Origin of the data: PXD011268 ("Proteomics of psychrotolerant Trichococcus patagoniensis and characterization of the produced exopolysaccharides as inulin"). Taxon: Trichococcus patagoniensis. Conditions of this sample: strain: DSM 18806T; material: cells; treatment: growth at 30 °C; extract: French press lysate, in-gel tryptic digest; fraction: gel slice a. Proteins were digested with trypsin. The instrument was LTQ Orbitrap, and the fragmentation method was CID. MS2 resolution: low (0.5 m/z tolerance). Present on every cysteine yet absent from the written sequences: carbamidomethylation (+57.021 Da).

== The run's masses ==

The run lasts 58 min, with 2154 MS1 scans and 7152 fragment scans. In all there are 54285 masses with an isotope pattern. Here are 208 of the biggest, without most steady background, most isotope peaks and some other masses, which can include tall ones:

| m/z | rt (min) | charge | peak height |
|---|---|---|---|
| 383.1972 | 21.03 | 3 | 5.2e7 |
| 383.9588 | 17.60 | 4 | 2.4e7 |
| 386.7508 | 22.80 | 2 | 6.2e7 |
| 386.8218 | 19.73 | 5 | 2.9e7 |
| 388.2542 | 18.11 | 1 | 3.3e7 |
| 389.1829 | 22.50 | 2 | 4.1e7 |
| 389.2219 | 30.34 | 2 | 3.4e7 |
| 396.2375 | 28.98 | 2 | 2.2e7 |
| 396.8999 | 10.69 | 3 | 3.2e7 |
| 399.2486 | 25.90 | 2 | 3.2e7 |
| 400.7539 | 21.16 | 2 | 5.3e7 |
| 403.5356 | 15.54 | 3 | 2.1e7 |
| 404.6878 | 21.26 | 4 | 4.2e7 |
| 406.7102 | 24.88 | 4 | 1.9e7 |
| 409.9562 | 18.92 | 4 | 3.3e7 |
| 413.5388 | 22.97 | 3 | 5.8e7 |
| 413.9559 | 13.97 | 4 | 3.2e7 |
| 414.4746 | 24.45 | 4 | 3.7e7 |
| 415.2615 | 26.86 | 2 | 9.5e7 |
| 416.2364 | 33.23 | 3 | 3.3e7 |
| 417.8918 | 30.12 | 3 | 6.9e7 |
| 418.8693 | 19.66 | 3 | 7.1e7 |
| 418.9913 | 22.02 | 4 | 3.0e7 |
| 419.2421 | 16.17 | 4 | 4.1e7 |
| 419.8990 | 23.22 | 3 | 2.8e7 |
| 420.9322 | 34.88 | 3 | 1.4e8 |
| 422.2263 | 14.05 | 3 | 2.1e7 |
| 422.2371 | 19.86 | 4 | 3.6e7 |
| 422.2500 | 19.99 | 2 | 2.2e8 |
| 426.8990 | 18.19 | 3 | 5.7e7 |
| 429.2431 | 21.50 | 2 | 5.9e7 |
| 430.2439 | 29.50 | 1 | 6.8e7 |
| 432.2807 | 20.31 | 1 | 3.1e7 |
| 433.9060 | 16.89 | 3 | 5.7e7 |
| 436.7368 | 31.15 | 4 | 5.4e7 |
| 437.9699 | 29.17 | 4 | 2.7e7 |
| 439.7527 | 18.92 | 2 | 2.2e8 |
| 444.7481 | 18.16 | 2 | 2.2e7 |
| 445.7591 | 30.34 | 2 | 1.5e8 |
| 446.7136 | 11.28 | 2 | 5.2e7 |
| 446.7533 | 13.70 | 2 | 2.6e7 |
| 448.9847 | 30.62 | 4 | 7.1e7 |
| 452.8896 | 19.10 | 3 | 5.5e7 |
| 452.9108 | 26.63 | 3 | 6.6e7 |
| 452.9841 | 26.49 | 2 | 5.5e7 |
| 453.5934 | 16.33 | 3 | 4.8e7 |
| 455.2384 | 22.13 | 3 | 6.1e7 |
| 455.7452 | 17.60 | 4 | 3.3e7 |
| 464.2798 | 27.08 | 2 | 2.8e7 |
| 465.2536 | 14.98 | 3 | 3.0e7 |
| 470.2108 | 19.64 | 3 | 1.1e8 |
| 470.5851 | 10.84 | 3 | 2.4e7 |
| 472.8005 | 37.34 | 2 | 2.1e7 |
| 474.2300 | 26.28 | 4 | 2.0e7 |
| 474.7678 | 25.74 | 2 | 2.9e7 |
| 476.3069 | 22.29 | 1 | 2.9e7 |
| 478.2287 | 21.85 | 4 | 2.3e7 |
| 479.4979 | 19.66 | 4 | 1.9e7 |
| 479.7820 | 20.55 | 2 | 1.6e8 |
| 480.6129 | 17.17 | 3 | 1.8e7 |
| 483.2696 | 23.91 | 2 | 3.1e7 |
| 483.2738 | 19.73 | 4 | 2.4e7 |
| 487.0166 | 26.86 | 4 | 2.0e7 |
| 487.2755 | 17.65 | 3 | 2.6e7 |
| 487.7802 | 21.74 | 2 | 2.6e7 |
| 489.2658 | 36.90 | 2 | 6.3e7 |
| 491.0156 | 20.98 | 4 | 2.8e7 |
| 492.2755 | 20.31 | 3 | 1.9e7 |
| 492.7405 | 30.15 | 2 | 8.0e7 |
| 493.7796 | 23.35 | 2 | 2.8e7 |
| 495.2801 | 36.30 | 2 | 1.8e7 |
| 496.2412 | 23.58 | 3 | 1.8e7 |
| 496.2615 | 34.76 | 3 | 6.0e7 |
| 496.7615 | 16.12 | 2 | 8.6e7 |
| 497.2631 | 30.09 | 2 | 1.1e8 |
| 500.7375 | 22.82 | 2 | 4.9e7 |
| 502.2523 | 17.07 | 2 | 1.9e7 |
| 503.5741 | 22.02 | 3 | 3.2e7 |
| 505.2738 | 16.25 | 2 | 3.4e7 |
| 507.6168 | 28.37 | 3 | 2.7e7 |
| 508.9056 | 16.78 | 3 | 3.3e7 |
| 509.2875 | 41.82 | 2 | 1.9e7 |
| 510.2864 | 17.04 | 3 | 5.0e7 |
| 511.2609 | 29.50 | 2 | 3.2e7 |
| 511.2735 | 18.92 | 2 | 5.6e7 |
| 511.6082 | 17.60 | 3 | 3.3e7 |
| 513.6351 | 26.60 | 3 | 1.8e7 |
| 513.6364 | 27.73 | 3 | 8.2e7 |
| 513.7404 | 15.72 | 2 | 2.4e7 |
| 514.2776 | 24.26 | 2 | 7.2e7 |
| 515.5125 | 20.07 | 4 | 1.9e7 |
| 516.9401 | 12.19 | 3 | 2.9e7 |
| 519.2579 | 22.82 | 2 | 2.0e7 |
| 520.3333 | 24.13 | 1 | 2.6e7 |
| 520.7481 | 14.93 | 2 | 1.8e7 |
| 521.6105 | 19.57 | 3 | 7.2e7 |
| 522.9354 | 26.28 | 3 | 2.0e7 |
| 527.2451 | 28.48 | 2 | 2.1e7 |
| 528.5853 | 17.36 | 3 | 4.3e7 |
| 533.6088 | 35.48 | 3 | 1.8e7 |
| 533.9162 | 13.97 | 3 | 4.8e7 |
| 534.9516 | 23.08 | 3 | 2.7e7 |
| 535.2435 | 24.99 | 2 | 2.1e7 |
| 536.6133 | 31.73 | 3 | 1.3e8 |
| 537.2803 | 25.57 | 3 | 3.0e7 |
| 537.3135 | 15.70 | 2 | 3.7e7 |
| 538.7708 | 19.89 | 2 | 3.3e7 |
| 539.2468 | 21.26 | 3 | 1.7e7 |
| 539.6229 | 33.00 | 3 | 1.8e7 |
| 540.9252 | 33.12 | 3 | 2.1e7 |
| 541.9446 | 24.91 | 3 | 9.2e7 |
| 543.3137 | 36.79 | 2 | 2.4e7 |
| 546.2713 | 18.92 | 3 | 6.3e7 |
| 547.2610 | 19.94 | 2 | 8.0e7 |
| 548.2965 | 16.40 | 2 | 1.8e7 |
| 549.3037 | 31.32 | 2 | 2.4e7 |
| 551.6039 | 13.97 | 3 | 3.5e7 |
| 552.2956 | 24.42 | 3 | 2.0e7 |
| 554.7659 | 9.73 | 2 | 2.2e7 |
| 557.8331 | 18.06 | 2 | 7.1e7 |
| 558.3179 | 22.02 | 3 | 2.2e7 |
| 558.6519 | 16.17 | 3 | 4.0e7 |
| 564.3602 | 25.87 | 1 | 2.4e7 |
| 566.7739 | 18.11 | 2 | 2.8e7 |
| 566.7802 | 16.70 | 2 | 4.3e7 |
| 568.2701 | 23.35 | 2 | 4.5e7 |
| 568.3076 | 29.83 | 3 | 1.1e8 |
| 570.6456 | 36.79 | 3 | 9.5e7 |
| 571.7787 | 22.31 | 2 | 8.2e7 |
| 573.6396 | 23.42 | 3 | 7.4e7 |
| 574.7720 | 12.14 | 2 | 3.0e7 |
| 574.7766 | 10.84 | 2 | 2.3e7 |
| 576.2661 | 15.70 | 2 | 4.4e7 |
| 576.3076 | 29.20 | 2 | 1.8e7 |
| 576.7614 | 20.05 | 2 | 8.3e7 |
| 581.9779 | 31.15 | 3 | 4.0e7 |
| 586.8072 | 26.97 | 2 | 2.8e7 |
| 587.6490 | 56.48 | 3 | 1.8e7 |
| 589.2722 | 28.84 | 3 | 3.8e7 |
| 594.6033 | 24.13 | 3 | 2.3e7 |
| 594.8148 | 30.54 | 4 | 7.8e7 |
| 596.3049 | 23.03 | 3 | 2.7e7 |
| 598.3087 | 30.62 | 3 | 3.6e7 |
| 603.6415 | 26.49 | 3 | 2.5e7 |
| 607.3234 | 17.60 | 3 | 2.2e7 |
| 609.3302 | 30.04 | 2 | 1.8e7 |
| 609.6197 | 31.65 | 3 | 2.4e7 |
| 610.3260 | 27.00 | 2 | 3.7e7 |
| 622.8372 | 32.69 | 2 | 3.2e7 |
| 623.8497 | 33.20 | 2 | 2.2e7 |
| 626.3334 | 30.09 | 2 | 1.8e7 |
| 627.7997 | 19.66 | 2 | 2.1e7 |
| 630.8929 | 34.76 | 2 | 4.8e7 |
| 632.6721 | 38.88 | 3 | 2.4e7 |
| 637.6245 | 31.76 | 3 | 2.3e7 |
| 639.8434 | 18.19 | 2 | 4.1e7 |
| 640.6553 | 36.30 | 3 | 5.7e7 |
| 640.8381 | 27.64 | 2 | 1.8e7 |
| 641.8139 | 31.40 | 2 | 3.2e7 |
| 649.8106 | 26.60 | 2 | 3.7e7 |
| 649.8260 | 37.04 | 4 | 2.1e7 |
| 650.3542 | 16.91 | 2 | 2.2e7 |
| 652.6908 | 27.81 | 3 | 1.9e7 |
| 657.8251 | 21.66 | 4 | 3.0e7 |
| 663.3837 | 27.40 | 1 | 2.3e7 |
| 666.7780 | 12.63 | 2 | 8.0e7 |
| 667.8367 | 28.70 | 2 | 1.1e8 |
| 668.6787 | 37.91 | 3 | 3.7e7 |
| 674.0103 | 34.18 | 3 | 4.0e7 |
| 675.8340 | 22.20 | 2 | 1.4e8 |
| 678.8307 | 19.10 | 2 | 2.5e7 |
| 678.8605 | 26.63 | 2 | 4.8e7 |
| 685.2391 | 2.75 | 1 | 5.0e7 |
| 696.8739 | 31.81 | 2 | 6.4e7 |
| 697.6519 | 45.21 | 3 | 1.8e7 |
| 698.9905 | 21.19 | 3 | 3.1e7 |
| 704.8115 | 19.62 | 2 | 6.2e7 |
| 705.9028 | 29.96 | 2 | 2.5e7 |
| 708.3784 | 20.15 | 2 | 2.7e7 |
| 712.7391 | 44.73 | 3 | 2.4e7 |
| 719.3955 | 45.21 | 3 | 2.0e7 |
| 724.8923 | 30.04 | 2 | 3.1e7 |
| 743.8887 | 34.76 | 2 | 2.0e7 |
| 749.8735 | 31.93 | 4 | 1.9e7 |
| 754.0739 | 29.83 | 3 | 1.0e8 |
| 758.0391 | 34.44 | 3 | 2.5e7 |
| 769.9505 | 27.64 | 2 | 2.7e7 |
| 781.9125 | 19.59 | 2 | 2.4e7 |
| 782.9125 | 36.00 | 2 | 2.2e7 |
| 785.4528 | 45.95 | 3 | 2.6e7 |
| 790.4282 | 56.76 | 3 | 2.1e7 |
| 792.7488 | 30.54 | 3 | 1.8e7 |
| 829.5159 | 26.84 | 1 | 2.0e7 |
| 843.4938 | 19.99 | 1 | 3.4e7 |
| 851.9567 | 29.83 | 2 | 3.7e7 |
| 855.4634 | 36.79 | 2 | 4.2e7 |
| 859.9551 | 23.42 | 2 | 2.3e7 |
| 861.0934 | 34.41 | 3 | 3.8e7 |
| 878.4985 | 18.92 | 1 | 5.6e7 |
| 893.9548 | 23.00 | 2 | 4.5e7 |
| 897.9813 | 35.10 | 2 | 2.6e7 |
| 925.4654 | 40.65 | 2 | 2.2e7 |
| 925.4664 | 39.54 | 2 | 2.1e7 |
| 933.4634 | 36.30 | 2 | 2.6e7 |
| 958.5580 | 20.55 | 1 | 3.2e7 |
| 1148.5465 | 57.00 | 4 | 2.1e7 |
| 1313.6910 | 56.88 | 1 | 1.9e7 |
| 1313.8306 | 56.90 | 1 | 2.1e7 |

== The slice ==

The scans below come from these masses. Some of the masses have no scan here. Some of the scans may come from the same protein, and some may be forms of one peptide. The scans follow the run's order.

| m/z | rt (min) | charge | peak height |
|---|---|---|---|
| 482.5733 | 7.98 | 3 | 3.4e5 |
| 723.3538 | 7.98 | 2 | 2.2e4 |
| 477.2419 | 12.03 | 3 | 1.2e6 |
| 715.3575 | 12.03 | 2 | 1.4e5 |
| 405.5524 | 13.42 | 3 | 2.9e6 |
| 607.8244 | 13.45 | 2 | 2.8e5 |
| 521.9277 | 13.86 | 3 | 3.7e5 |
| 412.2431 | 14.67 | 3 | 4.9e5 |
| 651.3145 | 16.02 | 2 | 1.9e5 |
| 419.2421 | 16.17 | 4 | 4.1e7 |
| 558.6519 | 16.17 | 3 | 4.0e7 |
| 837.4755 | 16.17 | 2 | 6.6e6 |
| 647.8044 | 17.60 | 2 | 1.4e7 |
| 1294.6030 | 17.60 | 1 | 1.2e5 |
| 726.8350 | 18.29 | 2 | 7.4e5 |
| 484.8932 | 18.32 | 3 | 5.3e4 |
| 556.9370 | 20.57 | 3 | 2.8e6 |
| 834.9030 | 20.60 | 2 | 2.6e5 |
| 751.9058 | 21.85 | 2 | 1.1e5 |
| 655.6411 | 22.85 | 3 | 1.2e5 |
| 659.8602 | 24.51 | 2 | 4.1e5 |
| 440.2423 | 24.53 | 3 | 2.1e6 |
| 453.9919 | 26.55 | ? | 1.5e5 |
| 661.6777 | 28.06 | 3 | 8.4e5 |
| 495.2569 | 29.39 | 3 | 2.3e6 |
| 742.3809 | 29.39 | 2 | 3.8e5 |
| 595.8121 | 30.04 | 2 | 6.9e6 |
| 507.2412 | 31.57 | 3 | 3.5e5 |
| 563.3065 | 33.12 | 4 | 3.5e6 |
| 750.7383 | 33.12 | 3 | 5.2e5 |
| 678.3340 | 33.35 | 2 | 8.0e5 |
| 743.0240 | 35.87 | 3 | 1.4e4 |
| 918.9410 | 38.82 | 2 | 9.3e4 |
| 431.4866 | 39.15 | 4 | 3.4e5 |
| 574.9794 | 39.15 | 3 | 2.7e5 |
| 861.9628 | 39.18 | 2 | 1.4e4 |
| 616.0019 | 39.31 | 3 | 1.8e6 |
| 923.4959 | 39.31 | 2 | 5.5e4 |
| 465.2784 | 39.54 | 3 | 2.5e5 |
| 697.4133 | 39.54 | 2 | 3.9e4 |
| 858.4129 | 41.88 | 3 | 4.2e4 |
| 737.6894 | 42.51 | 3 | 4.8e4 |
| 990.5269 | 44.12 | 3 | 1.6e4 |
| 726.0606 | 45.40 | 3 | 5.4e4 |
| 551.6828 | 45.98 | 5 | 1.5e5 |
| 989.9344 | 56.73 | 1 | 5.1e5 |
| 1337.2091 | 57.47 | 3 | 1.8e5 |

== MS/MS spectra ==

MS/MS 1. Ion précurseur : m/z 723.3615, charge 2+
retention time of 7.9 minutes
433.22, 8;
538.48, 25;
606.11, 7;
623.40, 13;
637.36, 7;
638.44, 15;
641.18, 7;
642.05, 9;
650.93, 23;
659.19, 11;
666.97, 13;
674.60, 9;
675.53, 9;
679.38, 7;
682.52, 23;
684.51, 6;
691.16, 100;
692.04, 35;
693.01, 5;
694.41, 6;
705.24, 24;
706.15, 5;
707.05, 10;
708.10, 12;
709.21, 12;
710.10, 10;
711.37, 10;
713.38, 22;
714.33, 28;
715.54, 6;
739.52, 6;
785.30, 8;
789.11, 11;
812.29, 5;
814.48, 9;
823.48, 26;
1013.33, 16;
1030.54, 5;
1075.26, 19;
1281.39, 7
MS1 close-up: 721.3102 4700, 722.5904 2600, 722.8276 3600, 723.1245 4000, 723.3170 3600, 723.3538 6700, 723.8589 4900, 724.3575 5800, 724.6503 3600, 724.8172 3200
Leading candidate: IGSIHDKM[+15.9949]DNTAK
Reliability: 90%
Source protein: Glycine--tRNA ligase beta subunit (glyS, A0A2T5IKB5)
What each peak is: 714.33 = p-H2O++, 823.48 = y7+, 538.48 = y9++, 1075.26 = y9+, 1013.33 = b9+, 638.44 = y11++, 623.40 = b6+, 666.97 = y12++, 433.22 = y4+, 1281.39 = b12-H2O+

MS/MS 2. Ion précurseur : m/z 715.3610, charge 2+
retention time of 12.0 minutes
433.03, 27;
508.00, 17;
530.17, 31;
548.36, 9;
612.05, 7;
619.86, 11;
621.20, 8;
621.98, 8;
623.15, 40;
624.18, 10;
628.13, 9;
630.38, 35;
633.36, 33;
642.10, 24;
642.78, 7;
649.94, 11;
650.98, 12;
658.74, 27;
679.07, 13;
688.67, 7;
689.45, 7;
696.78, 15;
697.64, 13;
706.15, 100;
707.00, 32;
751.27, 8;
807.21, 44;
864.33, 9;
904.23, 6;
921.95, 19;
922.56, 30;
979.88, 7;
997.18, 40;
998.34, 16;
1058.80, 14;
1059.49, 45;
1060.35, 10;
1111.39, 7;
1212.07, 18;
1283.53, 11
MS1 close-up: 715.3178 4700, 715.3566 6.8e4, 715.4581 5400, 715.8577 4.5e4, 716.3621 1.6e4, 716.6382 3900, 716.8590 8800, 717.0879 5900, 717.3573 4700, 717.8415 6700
Compared with scan 1, the neutral mass is about 16.00 Da lighter. Recurring here: scan 1's b6+ and y4+. Moved by the same mass, divided by the ion's charge: that scan's b9+ to 997.18, y7+ to 807.21, y9+ to 1059.49, y9++ to 530.17, y11++ to 630.38.
Leading candidate: IGSIHDKMDNTAK
Reliability: 99%
Source protein: Glycine--tRNA ligase beta subunit (glyS, A0A2T5IKB5)
What each peak is: 706.15 = p-H2O++, 1059.49 = y9+, 807.21 = y7+, 997.18 = b9+, 623.15 = b6+, 630.38 = y11++, 530.17 = y9++, 433.03 = y4+, 658.74 = y12++, 642.10 = b12++, 508.00 = b5+, 998.34 = b9+ isotope, 679.07 = y6+, 1283.53 = b12+, 624.18 = b6+ isotope, 1060.35 = y9+ isotope, 864.33 = b8-H2O+, 751.27 = b7+, 621.20 = y11-H2O++, 1111.39 = b10+, 904.23 = y8-H2O+

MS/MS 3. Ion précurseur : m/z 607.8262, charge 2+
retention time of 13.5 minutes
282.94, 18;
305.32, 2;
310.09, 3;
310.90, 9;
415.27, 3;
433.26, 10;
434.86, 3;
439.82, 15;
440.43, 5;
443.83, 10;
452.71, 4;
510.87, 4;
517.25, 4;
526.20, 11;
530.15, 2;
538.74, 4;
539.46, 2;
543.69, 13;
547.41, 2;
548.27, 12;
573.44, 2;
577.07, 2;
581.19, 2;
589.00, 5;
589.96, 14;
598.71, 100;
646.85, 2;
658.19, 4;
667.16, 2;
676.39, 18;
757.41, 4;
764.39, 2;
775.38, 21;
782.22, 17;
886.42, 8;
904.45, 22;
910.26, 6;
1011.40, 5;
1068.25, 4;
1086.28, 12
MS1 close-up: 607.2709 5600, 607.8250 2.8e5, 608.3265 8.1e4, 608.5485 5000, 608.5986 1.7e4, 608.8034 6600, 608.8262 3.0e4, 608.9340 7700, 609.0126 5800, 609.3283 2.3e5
Leading candidate: YFEVKDKTGK
Reliability: 99%
Source protein: Glycine--tRNA ligase beta subunit (glyS, A0A2T5IKB5)
What each peak is: 598.71 = p-H2O++, 904.45 = y8+, 775.38 = y7+, 282.94 = a2+, 676.39 = y6+, 782.22 = b6+, 439.82 = b3+, 548.27 = y5+, 526.20 = y9++, 433.26 = y4+, 443.83 = y8-H2O++, 310.90 = b2+, 886.42 = y8-H2O+, 910.26 = b7+, 1011.40 = b8+, 658.19 = y6-H2O+, 452.71 = y8++, 1068.25 = b9+, 757.41 = y7-H2O+, 415.27 = y4-H2O+, 764.39 = b6-H2O+, 530.15 = y5-H2O+, 667.16 = b5+

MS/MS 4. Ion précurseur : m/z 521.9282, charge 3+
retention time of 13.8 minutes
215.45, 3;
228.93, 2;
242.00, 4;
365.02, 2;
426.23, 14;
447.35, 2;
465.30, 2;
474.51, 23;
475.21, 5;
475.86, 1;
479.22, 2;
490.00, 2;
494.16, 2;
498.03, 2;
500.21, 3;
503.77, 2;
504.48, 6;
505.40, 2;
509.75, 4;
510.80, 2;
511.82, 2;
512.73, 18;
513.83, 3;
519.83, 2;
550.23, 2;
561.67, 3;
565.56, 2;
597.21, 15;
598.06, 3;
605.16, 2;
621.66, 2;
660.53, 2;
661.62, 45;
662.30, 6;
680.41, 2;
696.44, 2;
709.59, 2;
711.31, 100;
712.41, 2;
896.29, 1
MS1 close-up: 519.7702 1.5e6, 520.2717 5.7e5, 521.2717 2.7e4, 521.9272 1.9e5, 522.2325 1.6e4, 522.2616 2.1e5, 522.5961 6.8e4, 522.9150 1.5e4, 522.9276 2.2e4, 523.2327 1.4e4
Leading candidate: AAVEANDLEQM[+15.9949]KTK
Reliability: 99%
Source protein: Chaperone protein DnaK (dnaK, A0A2T5ILN3)
What each peak is: 711.31 = y12++, 661.62 = y11++, 474.51 = y12+++, 512.73 = b10-H2O++ or b10-NH3++, 597.21 = y10++, 242.00 = b3+, 561.67 = y9++, 709.59 = b13++

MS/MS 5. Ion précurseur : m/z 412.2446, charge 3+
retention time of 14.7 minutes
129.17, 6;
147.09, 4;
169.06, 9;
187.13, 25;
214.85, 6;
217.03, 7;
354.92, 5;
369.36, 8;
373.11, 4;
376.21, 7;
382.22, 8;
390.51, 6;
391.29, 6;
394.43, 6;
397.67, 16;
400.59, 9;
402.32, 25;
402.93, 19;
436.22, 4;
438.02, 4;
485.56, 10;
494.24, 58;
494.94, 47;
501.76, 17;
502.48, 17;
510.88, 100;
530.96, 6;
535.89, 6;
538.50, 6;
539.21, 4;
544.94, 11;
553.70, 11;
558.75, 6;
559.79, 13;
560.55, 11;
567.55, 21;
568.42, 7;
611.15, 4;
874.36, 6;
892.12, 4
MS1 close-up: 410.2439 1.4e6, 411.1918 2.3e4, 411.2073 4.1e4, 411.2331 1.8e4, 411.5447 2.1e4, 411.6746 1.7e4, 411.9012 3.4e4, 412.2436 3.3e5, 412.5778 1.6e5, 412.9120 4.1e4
Leading candidate: TIKENGGKFLK
Reliability: 75%
Source protein: Phenylalanine--tRNA ligase beta subunit (pheT, A0A2T5IKM8), if the peptide is right
What each peak is: 510.88 = y9++, 187.13 = a2+, 567.55 = y10++, 501.76 = y9-H2O++, 544.94 = b10++, 382.22 = y7++, 535.89 = b10-H2O++, 129.17 = y1-H2O+, 147.09 = y1+

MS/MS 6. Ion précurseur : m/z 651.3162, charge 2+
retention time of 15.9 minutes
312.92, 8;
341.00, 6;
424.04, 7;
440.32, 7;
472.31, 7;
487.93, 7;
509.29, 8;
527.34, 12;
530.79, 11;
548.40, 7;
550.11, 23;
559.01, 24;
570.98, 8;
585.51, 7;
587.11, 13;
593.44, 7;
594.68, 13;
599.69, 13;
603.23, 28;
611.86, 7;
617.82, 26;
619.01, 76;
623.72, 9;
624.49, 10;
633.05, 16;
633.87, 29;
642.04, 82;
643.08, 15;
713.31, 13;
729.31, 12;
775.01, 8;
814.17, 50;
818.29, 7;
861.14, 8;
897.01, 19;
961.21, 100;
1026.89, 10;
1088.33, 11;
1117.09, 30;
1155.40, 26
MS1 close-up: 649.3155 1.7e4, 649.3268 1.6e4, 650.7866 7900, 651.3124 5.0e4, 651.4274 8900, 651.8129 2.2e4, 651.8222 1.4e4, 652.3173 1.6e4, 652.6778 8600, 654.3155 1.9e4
Leading candidate: LAGVM[+15.9949]TGM[+15.9949]AYQK
Reliability: 99%
Source protein: Phenylalanine--tRNA ligase beta subunit (pheT, A0A2T5IKM8)
What each peak is: 961.21 = y8+, 642.04 = p-H2O++, 814.17 = y7+, 1155.40 = b11+, 559.01 = y10++, 550.11 = y10-H2O++, 713.31 = y6+, 594.68 = y11++, 530.79 = y9++, 509.29 = y4+, 312.92 = a4+, 570.98 = b6-H2O+, 585.51 = y11-H2O++, 341.00 = b4+

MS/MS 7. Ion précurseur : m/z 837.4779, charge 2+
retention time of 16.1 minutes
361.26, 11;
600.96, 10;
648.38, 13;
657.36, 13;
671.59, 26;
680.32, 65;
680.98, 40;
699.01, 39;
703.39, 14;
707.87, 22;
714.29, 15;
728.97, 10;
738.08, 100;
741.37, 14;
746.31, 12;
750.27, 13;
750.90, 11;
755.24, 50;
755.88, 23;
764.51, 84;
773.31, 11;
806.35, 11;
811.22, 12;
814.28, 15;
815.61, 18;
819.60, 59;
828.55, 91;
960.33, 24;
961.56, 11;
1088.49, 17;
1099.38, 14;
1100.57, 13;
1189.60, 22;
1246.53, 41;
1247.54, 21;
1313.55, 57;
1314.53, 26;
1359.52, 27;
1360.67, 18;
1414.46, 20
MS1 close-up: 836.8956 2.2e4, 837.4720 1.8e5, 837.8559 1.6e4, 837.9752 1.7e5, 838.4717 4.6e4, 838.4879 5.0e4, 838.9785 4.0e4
Leading candidate: AKDLGTQKEQTITIK
Reliability: 99%
Source protein: Chaperone protein DnaK (dnaK, A0A2T5ILN3)
What each peak is: 738.08 = y13++, 828.55 = p-H2O++, 764.51 = b14++, 680.32 = y12++, 1313.55 = b12+, 1246.53 = y11+, 1359.52 = y12+, 1314.53 = b12+ isotope, 960.33 = y8+, 707.87 = b13++, 1189.60 = y10+, 1247.54 = y11+ isotope, 1414.46 = b13+, 1360.67 = y12+ isotope, 1088.49 = y9+, 814.28 = y7-H2O+ or a8+, 714.29 = b7+, 703.39 = y6+, 1099.38 = b10+, 657.36 = b12++, 361.26 = y3+, 600.96 = b11++, 728.97 = y13-H2O++

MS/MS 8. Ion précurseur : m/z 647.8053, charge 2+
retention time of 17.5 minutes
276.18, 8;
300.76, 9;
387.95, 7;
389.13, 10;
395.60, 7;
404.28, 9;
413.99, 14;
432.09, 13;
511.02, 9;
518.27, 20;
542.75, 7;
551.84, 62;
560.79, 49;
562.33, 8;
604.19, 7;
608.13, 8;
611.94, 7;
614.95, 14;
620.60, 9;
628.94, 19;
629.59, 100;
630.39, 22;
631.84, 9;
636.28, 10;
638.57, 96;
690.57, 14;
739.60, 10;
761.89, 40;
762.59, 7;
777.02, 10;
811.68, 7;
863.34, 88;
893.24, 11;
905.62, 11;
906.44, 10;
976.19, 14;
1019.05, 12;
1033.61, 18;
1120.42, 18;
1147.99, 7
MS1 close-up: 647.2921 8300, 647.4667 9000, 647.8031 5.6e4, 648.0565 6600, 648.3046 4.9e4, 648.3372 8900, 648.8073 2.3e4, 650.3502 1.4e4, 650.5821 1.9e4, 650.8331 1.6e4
Leading candidate: SSSGLTDEEIEK
Reliability: 99%
Source protein: Chaperone protein DnaK (dnaK, A0A2T5ILN3)
What each peak is: 638.57 = p-H2O++, 863.34 = y7+, 551.84 = y10-H2O++, 560.79 = y10++, 761.89 = y6+, 518.27 = y4+, 1033.61 = y9+, 1120.42 = y10+, 976.19 = y8+, 413.99 = b5-H2O+, 432.09 = b5+, 389.13 = y3+, 777.02 = b8+, 404.28 = a5+, 276.18 = y2+, 604.19 = y11++

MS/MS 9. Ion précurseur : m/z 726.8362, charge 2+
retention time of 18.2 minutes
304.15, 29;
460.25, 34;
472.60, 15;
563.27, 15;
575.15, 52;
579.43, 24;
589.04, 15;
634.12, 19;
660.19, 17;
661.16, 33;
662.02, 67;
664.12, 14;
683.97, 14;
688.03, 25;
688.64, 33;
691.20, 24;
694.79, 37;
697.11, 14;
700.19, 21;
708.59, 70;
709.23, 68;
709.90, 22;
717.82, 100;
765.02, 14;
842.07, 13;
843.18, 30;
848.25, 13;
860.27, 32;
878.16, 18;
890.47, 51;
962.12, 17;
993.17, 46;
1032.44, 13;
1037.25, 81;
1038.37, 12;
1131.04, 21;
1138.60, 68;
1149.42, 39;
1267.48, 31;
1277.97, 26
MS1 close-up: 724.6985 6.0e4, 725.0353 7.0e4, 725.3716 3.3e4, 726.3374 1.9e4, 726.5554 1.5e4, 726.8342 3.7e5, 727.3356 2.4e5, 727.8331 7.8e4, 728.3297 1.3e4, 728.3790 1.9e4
Leading candidate: ANETM[+15.9949]TTLDGVER
Reliability: 99%
Source protein: Phenylalanine--tRNA ligase beta subunit (pheT, A0A2T5IKM8)
What each peak is: 717.82 = p-H2O++, 1037.25 = y9+, 1138.60 = y10+, 575.15 = y5+, 890.47 = y8+, 993.17 = b9+, 1149.42 = b11+, 460.25 = y4+, 860.27 = b8-H2O+, 1267.48 = y11+, 304.15 = y2+, 688.03 = y6+, 691.20 = y12++, 634.12 = y11++, 878.16 = b8+, 563.27 = b5+, 765.02 = b7+, 664.12 = b6+, 1032.44 = b10-H2O+, 1038.37 = y9+ isotope

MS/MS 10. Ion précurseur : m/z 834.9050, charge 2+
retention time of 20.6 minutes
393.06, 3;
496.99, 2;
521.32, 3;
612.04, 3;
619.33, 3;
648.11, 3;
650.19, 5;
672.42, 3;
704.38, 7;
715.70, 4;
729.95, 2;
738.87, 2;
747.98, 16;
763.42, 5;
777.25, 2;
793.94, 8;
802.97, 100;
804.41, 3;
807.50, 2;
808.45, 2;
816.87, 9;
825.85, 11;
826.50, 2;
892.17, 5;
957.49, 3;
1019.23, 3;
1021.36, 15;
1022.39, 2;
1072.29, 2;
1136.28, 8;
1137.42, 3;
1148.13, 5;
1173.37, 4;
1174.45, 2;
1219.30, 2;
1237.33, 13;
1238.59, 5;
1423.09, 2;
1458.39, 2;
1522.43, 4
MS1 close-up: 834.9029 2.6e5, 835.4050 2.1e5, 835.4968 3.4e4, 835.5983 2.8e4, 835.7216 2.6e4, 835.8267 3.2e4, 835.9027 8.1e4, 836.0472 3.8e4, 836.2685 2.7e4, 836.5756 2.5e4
Relative to scan 8, the neutral mass is about 374.20 Da heavier. The peaks in common include that scan's b8+. Moved by the same mass: scan 8's y2+ to 650.19 (y5+ here), y3+ to 763.42 (y6+ here), y4+ to 892.17 (y7+ here), y6+ to 1136.28 (y9+ here), y7+ to 1237.33 (y10+ here).
Leading candidate: SSSGLTDEEIEKM[+15.9949]VK
Reliability: 99%
Source protein: Chaperone protein DnaK (dnaK, A0A2T5ILN3)
What each peak is: 747.98 = y13++, 1021.36 = y8+, 1237.33 = y10+, 825.85 = p-H2O++, 1136.28 = y9+, 704.38 = y12++, 892.17 = y7+, 650.19 = y5+, 763.42 = y6+, 1148.13 = b11+, 1522.43 = b14+, 521.32 = y4+, 619.33 = y10++, 1137.42 = y9+ isotope, 1019.23 = b10+, 393.06 = y3+, 648.11 = b7+, 1022.39 = y8+ isotope, 1219.30 = y10-H2O+, 777.25 = b8+

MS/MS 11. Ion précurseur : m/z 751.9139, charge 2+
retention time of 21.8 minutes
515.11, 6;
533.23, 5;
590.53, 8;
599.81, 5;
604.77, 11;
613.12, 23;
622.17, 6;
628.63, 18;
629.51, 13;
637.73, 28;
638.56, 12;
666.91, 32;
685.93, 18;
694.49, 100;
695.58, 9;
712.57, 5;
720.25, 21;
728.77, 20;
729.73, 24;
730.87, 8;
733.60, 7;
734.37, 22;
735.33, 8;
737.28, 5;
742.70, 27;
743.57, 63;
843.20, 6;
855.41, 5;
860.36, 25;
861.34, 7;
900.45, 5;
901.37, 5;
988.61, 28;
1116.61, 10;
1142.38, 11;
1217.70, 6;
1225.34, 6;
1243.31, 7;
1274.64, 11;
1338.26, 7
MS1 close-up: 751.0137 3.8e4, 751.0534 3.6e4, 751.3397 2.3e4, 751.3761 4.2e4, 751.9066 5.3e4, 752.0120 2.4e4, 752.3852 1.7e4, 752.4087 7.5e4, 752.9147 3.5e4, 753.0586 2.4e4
Leading candidate: DLGTQKEQT[+27.9949]ITIK
Reliability: 70%
Other possibilities: DLGTQKEQTIT[+27.9949]IK [20%]
The fragments leave the site open.
Source protein: Chaperone protein DnaK (dnaK, A0A2T5ILN3)
What each peak is (top candidate): 694.49 = y12++, 988.61 = y8+, 637.73 = y11++, 742.70 = p-H2O++, 860.36 = y7+, 1142.38 = b10+, 1274.64 = y11+, 1116.61 = y9+, 861.34 = y7+ isotope, 515.11 = b5+, 1217.70 = y10+, 900.45 = b8+

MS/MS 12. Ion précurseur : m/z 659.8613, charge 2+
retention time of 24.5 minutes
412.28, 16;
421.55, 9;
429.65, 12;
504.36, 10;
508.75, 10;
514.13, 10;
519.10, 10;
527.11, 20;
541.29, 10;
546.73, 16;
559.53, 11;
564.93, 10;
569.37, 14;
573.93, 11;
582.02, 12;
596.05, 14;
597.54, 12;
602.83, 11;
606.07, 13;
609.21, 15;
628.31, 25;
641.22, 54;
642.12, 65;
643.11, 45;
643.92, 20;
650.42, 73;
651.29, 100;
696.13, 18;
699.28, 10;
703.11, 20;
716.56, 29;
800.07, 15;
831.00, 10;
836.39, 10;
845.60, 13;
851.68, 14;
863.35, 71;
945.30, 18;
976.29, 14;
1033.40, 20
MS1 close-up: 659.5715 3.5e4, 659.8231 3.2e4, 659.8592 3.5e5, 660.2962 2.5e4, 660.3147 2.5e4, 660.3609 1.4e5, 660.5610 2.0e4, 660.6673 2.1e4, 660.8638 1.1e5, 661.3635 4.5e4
Leading candidate: NGNGLFIDNVKK
Reliability: 99%
Source protein: Glycine--tRNA ligase beta subunit (glyS, A0A2T5IKB5)
What each peak is: 650.42 = p-H2O++, 863.35 = y7+, 1033.40 = y9+, 945.30 = b9+, 976.29 = y8+, 699.28 = b7-NH3+ or y6-NH3+

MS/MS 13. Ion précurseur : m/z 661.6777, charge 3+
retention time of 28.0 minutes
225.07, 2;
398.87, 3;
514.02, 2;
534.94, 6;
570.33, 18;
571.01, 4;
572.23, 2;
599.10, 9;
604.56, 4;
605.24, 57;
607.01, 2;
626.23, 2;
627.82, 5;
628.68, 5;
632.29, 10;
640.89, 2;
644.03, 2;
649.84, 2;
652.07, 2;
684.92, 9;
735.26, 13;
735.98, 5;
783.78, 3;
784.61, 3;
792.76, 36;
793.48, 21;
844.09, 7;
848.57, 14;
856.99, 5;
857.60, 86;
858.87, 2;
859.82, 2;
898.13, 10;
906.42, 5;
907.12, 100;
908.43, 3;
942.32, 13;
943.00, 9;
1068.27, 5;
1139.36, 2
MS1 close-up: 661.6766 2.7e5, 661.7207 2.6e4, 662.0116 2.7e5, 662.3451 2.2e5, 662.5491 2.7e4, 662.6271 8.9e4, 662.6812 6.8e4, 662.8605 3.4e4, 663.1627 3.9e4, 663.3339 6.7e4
Leading candidate: VAVEDTNDAPAYHIQVIK
Reliability: 99%
Source protein: Phenylalanine--tRNA ligase beta subunit (pheT, A0A2T5IKM8)
What each peak is: 907.12 = y16++, 857.60 = y15++, 605.24 = y16+++, 792.76 = y14++, 570.33 = y10++, 848.57 = y15-H2O++ or y15-NH3++, 735.26 = y13++, 942.32 = y17++, 599.10 = y16-H2O+++ or y16-NH3+++, 684.92 = y12++, 844.09 = b8+, 534.94 = y9++, 1068.27 = y9+, 628.68 = y17+++, 627.82 = y11++, 398.87 = b4+, 783.78 = y14-H2O++, 514.02 = b5+, 1139.36 = y10+

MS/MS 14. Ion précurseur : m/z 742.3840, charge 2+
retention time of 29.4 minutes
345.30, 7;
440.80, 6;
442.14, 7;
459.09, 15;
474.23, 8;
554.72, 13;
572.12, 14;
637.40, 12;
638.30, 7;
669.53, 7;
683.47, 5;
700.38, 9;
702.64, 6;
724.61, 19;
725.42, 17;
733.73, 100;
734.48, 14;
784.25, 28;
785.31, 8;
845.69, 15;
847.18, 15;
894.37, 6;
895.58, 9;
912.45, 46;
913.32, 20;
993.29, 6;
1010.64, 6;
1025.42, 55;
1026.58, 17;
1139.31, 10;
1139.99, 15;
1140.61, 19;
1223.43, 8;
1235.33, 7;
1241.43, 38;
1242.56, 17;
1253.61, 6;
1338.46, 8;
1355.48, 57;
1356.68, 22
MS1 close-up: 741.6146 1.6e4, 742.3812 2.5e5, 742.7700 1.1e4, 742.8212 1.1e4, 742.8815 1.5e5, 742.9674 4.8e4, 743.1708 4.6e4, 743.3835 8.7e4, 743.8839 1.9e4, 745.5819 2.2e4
Leading candidate: KNTDIQFYEIGR
Reliability: 99%
Source protein: Phenylalanine--tRNA ligase beta subunit (pheT, A0A2T5IKM8)
What each peak is: 733.73 = p-H2O++, 1355.48 = y11+, 1025.42 = y8+, 912.45 = y7+, 1241.43 = y10+, 784.25 = y6+, 913.32 = y7+ isotope, 1140.61 = y9+, 1242.56 = y10+ isotope, 1026.58 = y8+ isotope, 459.09 = b4+, 847.18 = b7+, 572.12 = b5+, 637.40 = y5+, 1139.31 = b9+, 700.38 = b6+, 1338.46 = y11-NH3+, 474.23 = y4+, 785.31 = y6+ isotope, 1223.43 = y10-H2O+, 345.30 = y3+, 442.14 = b4-NH3+, 1235.33 = b10-NH3+, 894.37 = y7-H2O+, 993.29 = b8-NH3+

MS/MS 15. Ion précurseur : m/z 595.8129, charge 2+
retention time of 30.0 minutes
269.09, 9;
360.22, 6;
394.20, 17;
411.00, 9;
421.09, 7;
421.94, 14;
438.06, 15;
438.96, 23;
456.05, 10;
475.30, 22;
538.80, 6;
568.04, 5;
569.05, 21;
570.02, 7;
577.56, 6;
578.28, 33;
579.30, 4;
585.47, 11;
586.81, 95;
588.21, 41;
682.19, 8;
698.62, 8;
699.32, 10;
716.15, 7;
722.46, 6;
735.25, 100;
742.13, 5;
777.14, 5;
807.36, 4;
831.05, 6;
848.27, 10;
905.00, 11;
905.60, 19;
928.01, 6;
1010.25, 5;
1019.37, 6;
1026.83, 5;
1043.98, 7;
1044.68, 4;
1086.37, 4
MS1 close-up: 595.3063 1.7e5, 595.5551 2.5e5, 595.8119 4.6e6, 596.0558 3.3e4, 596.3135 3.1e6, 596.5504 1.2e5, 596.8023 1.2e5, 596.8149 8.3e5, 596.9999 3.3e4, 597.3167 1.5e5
Against scan 12, this peptide measures about 128.10 Da lighter. Moved by the same mass: that scan's y7+ to 735.25 (y6+ here), y8+ to 848.27 (y7+ here), y9+ to 905.60 (y8+ here).
Leading candidate: NGNGLFIDNVK
Reliability: 99%
Source protein: Glycine--tRNA ligase beta subunit (glyS, A0A2T5IKB5)
What each peak is: 735.25 = y6+, 586.81 = p-H2O++, 588.21 = y5+, 438.96 = b5-NH3+, 475.30 = y4+, 905.60 = y8+, 438.06 = b5-H2O+, 456.05 = b5+, 699.32 = b7-NH3+, 848.27 = y7+, 269.09 = b3-NH3+, 716.15 = b7+, 360.22 = y3+, 538.80 = y10++, 1019.37 = y9+

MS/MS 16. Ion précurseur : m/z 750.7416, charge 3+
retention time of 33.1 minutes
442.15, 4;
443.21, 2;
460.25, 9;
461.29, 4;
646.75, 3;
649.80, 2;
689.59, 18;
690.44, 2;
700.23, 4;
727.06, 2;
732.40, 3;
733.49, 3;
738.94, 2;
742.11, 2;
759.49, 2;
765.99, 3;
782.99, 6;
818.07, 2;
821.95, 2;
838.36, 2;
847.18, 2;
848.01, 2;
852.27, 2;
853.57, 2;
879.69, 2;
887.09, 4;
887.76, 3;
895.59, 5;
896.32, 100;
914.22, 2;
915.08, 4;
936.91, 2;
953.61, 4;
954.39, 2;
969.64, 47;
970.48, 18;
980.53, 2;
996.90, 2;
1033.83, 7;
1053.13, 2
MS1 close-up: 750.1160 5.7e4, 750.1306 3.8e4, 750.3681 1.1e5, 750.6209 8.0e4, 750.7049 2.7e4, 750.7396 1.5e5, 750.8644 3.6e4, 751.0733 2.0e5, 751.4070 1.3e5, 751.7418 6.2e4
Leading candidate: ALKFPEAPVSEKTGSVADYIK
Reliability: 90%
Source protein: Phenylalanine--tRNA ligase beta subunit (pheT, A0A2T5IKM8)
What each peak is: 896.32 = y17++, 969.64 = y18++, 689.59 = y19+++, 460.25 = b4+, 1033.83 = y19++, 782.99 = y15++, 700.23 = b13++, 461.29 = b4+ isotope

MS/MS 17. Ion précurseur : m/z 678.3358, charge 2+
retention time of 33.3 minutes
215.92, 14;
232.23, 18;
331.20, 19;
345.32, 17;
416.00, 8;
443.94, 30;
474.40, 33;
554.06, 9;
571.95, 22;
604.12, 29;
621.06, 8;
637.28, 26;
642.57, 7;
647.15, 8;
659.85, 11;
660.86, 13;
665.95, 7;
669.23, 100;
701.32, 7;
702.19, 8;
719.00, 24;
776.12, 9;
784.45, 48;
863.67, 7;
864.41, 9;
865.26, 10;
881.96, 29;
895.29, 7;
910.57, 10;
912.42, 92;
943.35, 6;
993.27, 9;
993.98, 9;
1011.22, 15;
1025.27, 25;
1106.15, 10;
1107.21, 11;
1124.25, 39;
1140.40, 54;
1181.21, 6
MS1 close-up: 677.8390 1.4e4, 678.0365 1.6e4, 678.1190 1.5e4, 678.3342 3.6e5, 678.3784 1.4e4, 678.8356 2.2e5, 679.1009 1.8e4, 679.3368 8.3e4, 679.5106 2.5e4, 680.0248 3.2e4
Compared with scan 14, this peptide measures about 128.10 Da lighter. The peaks in common include that scan's y4+, y5+, y6+, y7+, y8+ and y9+. Shifted by that mass: that scan's b4+ to 331.20 (b3+ here), b5+ to 443.94 (b4+ here), b6+ to 571.95 (b5+ here), b7+ to 719.00 (b6+ here), b9+ to 1011.22 (b8+ here).
Leading candidate: NTDIQFYEIGR
Reliability: 99%
Source protein: Phenylalanine--tRNA ligase beta subunit (pheT, A0A2T5IKM8)
What each peak is: 669.23 = p-H2O++, 912.42 = y7+, 1140.40 = y9+, 784.45 = y6+, 1124.25 = b9+, 474.40 = y4+, 443.94 = b4+, 637.28 = y5+, 1025.27 = y8+, 719.00 = b6+, 571.95 = b5+, 331.20 = b3+, 1011.22 = b8+, 215.92 = b2+, 1107.21 = b9-NH3+, 865.26 = b7-NH3+, 554.06 = b5-H2O+, 993.27 = b8-H2O+, 416.00 = a4+, 621.06 = y10++, 702.19 = b6-NH3+, 701.32 = b6-H2O+, 895.29 = y7-NH3+, 1181.21 = b10+

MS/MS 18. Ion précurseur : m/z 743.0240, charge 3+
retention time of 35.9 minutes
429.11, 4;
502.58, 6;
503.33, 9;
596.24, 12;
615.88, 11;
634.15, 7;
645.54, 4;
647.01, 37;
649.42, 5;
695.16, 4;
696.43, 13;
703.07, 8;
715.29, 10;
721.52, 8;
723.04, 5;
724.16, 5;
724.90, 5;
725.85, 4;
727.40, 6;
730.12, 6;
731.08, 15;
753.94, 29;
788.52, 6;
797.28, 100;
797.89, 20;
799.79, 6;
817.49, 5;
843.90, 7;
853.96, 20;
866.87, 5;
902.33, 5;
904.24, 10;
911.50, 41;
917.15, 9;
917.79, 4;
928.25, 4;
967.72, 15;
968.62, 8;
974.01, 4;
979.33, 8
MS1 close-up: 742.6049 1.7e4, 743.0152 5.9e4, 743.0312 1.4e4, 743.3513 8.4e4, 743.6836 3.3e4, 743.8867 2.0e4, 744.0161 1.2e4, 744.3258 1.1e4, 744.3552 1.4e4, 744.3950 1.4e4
Leading candidate: EYLDLSDVTPDELAEKM[+15.9949]SR
Reliability: 99%
Source protein: Phenylalanine--tRNA ligase beta subunit (pheT, A0A2T5IKM8)
What each peak is: 797.28 = y14++, 911.50 = y16++, 647.01 = y11++, 753.94 = y13++, 853.96 = y15++, 967.72 = y17++, 696.43 = y12++, 596.24 = y10++, 615.88 = b11-H2O++, 979.33 = y8+, 634.15 = b5+

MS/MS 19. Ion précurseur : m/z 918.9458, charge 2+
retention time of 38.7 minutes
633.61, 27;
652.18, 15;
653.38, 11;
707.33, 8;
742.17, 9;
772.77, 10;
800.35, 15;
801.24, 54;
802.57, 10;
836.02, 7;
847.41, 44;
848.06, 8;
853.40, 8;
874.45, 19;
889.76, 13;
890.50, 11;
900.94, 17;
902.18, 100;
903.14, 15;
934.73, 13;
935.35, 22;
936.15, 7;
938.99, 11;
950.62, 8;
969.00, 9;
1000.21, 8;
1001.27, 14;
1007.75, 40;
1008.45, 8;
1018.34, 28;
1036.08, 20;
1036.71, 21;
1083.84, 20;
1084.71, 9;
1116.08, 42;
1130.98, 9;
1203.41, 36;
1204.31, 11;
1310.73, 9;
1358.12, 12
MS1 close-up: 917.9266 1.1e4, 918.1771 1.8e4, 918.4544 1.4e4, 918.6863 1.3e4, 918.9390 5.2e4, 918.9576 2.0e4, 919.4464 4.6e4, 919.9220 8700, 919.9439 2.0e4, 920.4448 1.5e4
Leading candidate: EYLDLSDVTPDELAEK
Reliability: 90%
Source protein: Phenylalanine--tRNA ligase beta subunit (pheT, A0A2T5IKM8)
What each peak is: 902.18 = y8+, 801.24 = y7+, 1116.08 = y10+, 1203.41 = y11+, 1018.34 = b9-H2O+, 935.35 = b8+, 903.14 = y8+ isotope, 1001.27 = y9+, 1204.31 = y11+ isotope, 772.77 = y14++, 1008.45 = a9+, 836.02 = b7+

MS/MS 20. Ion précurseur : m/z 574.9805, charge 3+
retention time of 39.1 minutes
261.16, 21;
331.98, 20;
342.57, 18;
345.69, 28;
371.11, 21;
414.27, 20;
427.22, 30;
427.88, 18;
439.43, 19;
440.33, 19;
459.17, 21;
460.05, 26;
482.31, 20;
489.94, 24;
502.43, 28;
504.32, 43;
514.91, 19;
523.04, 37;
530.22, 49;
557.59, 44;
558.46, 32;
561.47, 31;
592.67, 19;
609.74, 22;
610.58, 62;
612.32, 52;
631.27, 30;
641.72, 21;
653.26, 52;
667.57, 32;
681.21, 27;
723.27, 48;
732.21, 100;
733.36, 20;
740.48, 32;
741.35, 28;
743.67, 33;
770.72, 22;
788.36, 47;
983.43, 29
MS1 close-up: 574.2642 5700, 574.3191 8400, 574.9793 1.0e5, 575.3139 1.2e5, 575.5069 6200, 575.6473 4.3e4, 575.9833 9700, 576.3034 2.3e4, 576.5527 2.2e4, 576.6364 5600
Leading candidate: FLKDVHLFDIYQGK
Reliability: 99%
Source protein: Phenylalanine--tRNA ligase beta subunit (pheT, A0A2T5IKM8)
What each peak is: 732.21 = y12++, 610.58 = y10++, 723.27 = y6+, 788.36 = y13++, 504.32 = b4+, 740.48 = b6+, 427.22 = b7++, 983.43 = y8+, 371.11 = b3-H2O+ or b6++, 261.16 = b2+, 331.98 = y3+

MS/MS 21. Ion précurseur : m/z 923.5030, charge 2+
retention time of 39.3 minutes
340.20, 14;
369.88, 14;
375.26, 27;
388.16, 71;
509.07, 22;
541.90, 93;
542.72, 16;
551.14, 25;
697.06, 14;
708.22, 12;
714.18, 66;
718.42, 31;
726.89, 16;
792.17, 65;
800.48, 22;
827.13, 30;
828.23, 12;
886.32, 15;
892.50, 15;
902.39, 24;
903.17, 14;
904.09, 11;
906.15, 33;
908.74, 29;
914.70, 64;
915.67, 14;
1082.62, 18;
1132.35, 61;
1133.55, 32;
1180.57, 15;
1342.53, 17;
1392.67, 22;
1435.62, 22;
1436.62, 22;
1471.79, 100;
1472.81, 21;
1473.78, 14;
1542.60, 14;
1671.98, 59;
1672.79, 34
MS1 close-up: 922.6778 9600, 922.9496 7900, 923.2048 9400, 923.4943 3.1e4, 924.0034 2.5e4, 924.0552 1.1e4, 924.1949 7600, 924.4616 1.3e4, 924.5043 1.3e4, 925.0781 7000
Leading candidate: VFFPSADRVLPIEAER
Reliability: 99%
Source protein: Phenylalanine--tRNA ligase beta subunit (pheT, A0A2T5IKM8)
What each peak is: 1471.79 = b13+, 541.90 = y9++, 714.18 = y6+, 914.70 = p-H2O++, 1132.35 = b10+, 1671.98 = b15+, 1672.79 = b15+ isotope, 827.13 = y7+, 375.26 = y3+, 902.39 = b8-H2O+, 800.48 = y14++, 1435.62 = y13-NH3+, 1436.62 = y13-NH3+ isotope, 1472.81 = b13+ isotope, 1082.62 = y9+, 1342.53 = b12+, 726.89 = y13++, 1180.57 = y10-NH3+, 1542.60 = b14+, 828.23 = y7+ isotope

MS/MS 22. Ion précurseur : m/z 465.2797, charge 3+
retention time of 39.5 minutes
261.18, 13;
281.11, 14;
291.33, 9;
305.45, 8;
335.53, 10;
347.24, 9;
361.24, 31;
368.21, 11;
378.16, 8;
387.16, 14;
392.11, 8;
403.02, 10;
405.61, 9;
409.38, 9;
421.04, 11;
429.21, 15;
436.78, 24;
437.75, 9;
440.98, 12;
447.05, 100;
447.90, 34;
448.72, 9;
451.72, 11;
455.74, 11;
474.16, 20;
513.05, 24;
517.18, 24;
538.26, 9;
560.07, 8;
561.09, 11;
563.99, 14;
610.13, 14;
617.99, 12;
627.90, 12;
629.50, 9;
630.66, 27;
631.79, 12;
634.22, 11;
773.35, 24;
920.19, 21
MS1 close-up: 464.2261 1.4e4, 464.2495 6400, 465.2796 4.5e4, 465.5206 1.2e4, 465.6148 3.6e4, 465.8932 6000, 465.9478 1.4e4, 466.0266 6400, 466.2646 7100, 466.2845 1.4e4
Leading candidate: TGKLLPYFISVR
Reliability: 99%
Source protein: Glycine--tRNA ligase beta subunit (glyS, A0A2T5IKB5)
What each peak is: 361.24 = y3+, 773.35 = b7+, 513.05 = b5+, 517.18 = b9++, 920.19 = b8+, 474.16 = y4+, 610.13 = b6+ or b11++, 387.16 = b7++, 440.98 = y7++, 451.72 = b8-H2O++, 378.16 = b7-H2O++, 305.45 = b6++

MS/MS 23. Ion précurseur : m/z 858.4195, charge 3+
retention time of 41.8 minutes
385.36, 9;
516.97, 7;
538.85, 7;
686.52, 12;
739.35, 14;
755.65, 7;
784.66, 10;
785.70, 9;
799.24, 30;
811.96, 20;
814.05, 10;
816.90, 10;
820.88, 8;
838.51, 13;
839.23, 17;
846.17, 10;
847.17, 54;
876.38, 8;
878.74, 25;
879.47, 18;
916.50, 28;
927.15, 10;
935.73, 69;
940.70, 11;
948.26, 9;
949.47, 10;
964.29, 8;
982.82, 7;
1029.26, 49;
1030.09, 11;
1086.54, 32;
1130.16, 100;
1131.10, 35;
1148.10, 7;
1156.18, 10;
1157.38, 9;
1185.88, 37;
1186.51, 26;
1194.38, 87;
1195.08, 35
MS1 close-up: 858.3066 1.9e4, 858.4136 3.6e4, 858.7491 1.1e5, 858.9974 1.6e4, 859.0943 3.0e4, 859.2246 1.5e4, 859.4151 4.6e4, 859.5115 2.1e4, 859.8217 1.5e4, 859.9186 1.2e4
Leading candidate: GQESNGMICSLAELGYSESVVSKK
Reliability: 90%
Source protein: Phenylalanine--tRNA ligase beta subunit (pheT, A0A2T5IKM8)
What each peak is: 1130.16 = y21++, 1194.38 = y22++, 935.73 = y17++, 847.17 = b16-H2O++, 1029.26 = y19++, 1086.54 = y20++, 799.24 = y15++, 878.74 = y16++, 949.47 = a9+, 964.29 = b18++, 755.65 = y14++

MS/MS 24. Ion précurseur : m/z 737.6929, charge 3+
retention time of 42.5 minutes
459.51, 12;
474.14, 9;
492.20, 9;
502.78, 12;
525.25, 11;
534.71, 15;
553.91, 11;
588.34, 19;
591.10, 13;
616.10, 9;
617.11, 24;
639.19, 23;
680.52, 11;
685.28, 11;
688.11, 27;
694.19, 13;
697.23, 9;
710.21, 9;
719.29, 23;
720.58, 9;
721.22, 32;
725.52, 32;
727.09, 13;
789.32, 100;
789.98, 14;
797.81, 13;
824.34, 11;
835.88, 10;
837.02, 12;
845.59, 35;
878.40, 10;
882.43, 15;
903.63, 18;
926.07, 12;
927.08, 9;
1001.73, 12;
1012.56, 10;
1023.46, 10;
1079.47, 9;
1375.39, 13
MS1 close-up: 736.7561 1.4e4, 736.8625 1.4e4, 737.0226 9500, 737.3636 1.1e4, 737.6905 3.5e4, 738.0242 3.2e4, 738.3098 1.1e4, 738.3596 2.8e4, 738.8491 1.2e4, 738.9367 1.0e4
Relative to scan 18, this peptide measures about 15.99 Da lighter. Moved by the same mass, divided by the ion's charge: that scan's y10++ to 588.34, y11++ to 639.19, y12++ to 688.11, y14++ to 789.32, y16++ to 903.63.
Leading candidate: EYLDLSDVTPDELAEKMSR
Reliability: 90%
Source protein: Phenylalanine--tRNA ligase beta subunit (pheT, A0A2T5IKM8)
What each peak is: 789.32 = y14++, 845.59 = b15++ or y15++, 721.22 = y6+ or b6+, 688.11 = y12++, 639.19 = y11++, 588.34 = y10++, 903.63 = y16++, 1375.39 = y12+, 837.02 = b15-H2O++ or y15-H2O++

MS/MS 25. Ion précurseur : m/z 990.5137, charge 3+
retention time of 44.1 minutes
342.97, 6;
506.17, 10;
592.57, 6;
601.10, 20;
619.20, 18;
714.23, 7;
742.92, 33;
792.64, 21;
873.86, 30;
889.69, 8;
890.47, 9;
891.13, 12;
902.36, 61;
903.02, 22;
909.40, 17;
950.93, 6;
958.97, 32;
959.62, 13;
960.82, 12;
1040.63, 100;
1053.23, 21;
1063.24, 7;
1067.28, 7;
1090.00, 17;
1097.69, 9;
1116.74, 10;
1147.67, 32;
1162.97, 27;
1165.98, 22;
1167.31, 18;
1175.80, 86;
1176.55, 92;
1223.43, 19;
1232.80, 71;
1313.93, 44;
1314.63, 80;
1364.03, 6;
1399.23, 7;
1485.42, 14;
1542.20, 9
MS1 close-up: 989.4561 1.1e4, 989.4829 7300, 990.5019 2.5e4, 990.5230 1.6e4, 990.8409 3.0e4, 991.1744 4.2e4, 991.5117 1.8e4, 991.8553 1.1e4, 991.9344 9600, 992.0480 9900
Leading candidate: TAAVYLGDVYIGYVGQVHPATANAYDLK
Reliability: 99%
Source protein: Phenylalanine--tRNA ligase beta subunit (pheT, A0A2T5IKM8)
What each peak is: 1040.63 = y19++, 1176.55 = y22++, 1314.63 = y24++, 1232.80 = y23++, 902.36 = y17++, 742.92 = y14++, 958.97 = y18++, 1147.67 = y21++, 873.86 = y16++, 792.64 = y15++, 1053.23 = b10+, 601.10 = b6-H2O+ or y11++, 1223.43 = b12+, 1167.31 = y22-H2O++ or y22-NH3++, 619.20 = b6+, 909.40 = y25+++, 1090.00 = y20++, 1485.42 = b14+, 506.17 = b5+, 890.47 = b9+, 1063.24 = y10+, 714.23 = y13++, 1399.23 = y26++, 1364.03 = y25++, 342.97 = b4+

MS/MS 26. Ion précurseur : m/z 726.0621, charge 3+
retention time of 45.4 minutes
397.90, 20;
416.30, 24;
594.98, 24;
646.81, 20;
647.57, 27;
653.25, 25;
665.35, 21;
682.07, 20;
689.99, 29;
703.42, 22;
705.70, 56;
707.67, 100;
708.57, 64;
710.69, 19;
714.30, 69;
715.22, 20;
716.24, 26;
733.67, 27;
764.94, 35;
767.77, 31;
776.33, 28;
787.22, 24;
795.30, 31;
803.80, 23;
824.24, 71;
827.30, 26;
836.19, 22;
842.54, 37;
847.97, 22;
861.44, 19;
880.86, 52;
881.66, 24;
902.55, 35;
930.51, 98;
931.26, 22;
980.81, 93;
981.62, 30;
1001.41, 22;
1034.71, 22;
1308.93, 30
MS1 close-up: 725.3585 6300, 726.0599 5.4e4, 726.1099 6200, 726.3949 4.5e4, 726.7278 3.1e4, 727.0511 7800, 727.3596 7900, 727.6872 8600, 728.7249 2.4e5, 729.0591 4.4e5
Leading candidate: SQTVLLEIGLEEMPAKYVR
Reliability: 99%
Source protein: Glycine--tRNA ligase beta subunit (glyS, A0A2T5IKB5)
What each peak is: 930.51 = y16++, 980.81 = y17++, 824.24 = y14++, 880.86 = y15++, 767.77 = y13++, 733.67 = y6+, 416.30 = b4+, 703.42 = y12++, 1001.41 = b18++, 646.81 = y11++, 861.44 = b16-H2O++

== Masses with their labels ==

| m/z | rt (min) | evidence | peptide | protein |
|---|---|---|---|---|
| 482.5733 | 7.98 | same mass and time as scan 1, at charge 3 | IGSIHDKM[+15.9949]DNTAK | glyS |
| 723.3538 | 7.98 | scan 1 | IGSIHDKM[+15.9949]DNTAK | glyS |
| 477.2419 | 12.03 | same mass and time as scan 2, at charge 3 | IGSIHDKMDNTAK | glyS |
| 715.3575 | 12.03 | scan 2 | IGSIHDKMDNTAK | glyS |
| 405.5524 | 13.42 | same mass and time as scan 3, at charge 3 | YFEVKDKTGK | glyS |
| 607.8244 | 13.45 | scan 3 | YFEVKDKTGK | glyS |
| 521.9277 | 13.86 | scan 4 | AAVEANDLEQM[+15.9949]KTK | dnaK |
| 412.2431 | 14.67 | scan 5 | TIKENGGKFLK (uncertain) | pheT, if the peptide is right |
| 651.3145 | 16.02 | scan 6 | LAGVM[+15.9949]TGM[+15.9949]AYQK | pheT |
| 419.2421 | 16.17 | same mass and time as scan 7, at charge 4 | AKDLGTQKEQTITIK | dnaK |
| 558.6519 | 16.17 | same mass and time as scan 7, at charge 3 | AKDLGTQKEQTITIK | dnaK |
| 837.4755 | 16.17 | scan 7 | AKDLGTQKEQTITIK | dnaK |
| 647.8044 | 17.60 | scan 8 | SSSGLTDEEIEK | dnaK |
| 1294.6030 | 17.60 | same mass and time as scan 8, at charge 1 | SSSGLTDEEIEK | dnaK |
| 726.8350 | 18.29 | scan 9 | ANETM[+15.9949]TTLDGVER | pheT |
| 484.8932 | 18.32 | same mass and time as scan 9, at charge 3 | ANETM[+15.9949]TTLDGVER | pheT |
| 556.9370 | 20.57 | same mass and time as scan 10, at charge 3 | SSSGLTDEEIEKM[+15.9949]VK | dnaK |
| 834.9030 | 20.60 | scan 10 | SSSGLTDEEIEKM[+15.9949]VK | dnaK |
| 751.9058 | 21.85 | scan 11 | DLGTQKEQT[+27.9949]ITIK (site uncertain) | dnaK |
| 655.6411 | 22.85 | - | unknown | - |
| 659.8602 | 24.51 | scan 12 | NGNGLFIDNVKK | glyS |
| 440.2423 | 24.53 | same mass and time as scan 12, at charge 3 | NGNGLFIDNVKK | glyS |
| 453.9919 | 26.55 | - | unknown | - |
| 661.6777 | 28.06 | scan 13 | VAVEDTNDAPAYHIQVIK | pheT |
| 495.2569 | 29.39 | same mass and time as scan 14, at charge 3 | KNTDIQFYEIGR | pheT |
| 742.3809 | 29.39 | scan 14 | KNTDIQFYEIGR | pheT |
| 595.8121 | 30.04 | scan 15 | NGNGLFIDNVK | glyS |
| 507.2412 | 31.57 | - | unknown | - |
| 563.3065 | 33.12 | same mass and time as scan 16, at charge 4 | ALKFPEAPVSEKTGSVADYIK | pheT |
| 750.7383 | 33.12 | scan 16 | ALKFPEAPVSEKTGSVADYIK | pheT |
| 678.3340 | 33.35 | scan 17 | NTDIQFYEIGR | pheT |
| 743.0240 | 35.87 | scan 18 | EYLDLSDVTPDELAEKM[+15.9949]SR | pheT |
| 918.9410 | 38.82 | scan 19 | EYLDLSDVTPDELAEK | pheT |
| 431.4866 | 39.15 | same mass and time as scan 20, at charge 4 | FLKDVHLFDIYQGK | pheT |
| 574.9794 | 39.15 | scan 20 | FLKDVHLFDIYQGK | pheT |
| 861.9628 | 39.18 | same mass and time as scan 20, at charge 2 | FLKDVHLFDIYQGK | pheT |
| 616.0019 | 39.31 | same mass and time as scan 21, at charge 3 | VFFPSADRVLPIEAER | pheT |
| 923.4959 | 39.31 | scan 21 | VFFPSADRVLPIEAER | pheT |
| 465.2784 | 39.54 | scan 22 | TGKLLPYFISVR | glyS |
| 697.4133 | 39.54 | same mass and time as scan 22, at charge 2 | TGKLLPYFISVR | glyS |
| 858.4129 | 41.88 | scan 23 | GQESNGMICSLAELGYSESVVSKK | pheT |
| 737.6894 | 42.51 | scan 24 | EYLDLSDVTPDELAEKMSR | pheT |
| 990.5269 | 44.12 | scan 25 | TAAVYLGDVYIGYVGQVHPATANAYDLK | pheT |
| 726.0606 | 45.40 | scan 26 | SQTVLLEIGLEEMPAKYVR | glyS |
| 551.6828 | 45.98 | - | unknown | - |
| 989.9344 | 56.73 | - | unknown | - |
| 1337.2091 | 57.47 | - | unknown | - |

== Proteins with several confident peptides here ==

- Scans 1, 2, 3, 12, 15, 22 and 26: 6 peptides of Glycine--tRNA ligase beta subunit (glyS, A0A2T5IKB5). These scans cover residues 2-20, 283-313 and 354-366 of its 687 residues.
- Scans 4, 7, 8, 10 and 11: 5 peptides of Chaperone protein DnaK (dnaK, A0A2T5ILN3). These scans cover residues 459-488 and 545-558 of its 606 residues.
- Scans 6, 9, 13, 14, 16, 17, 18, 19, 20, 21, 23, 24 and 25: 12 peptides of Phenylalanine--tRNA ligase beta subunit (pheT, A0A2T5IKM8). These scans cover residues 10-28, 113-136, 193-231, 292-304, 572-611, 658-685 and 744-757 of its 804 residues. Scan 5 may belong here too.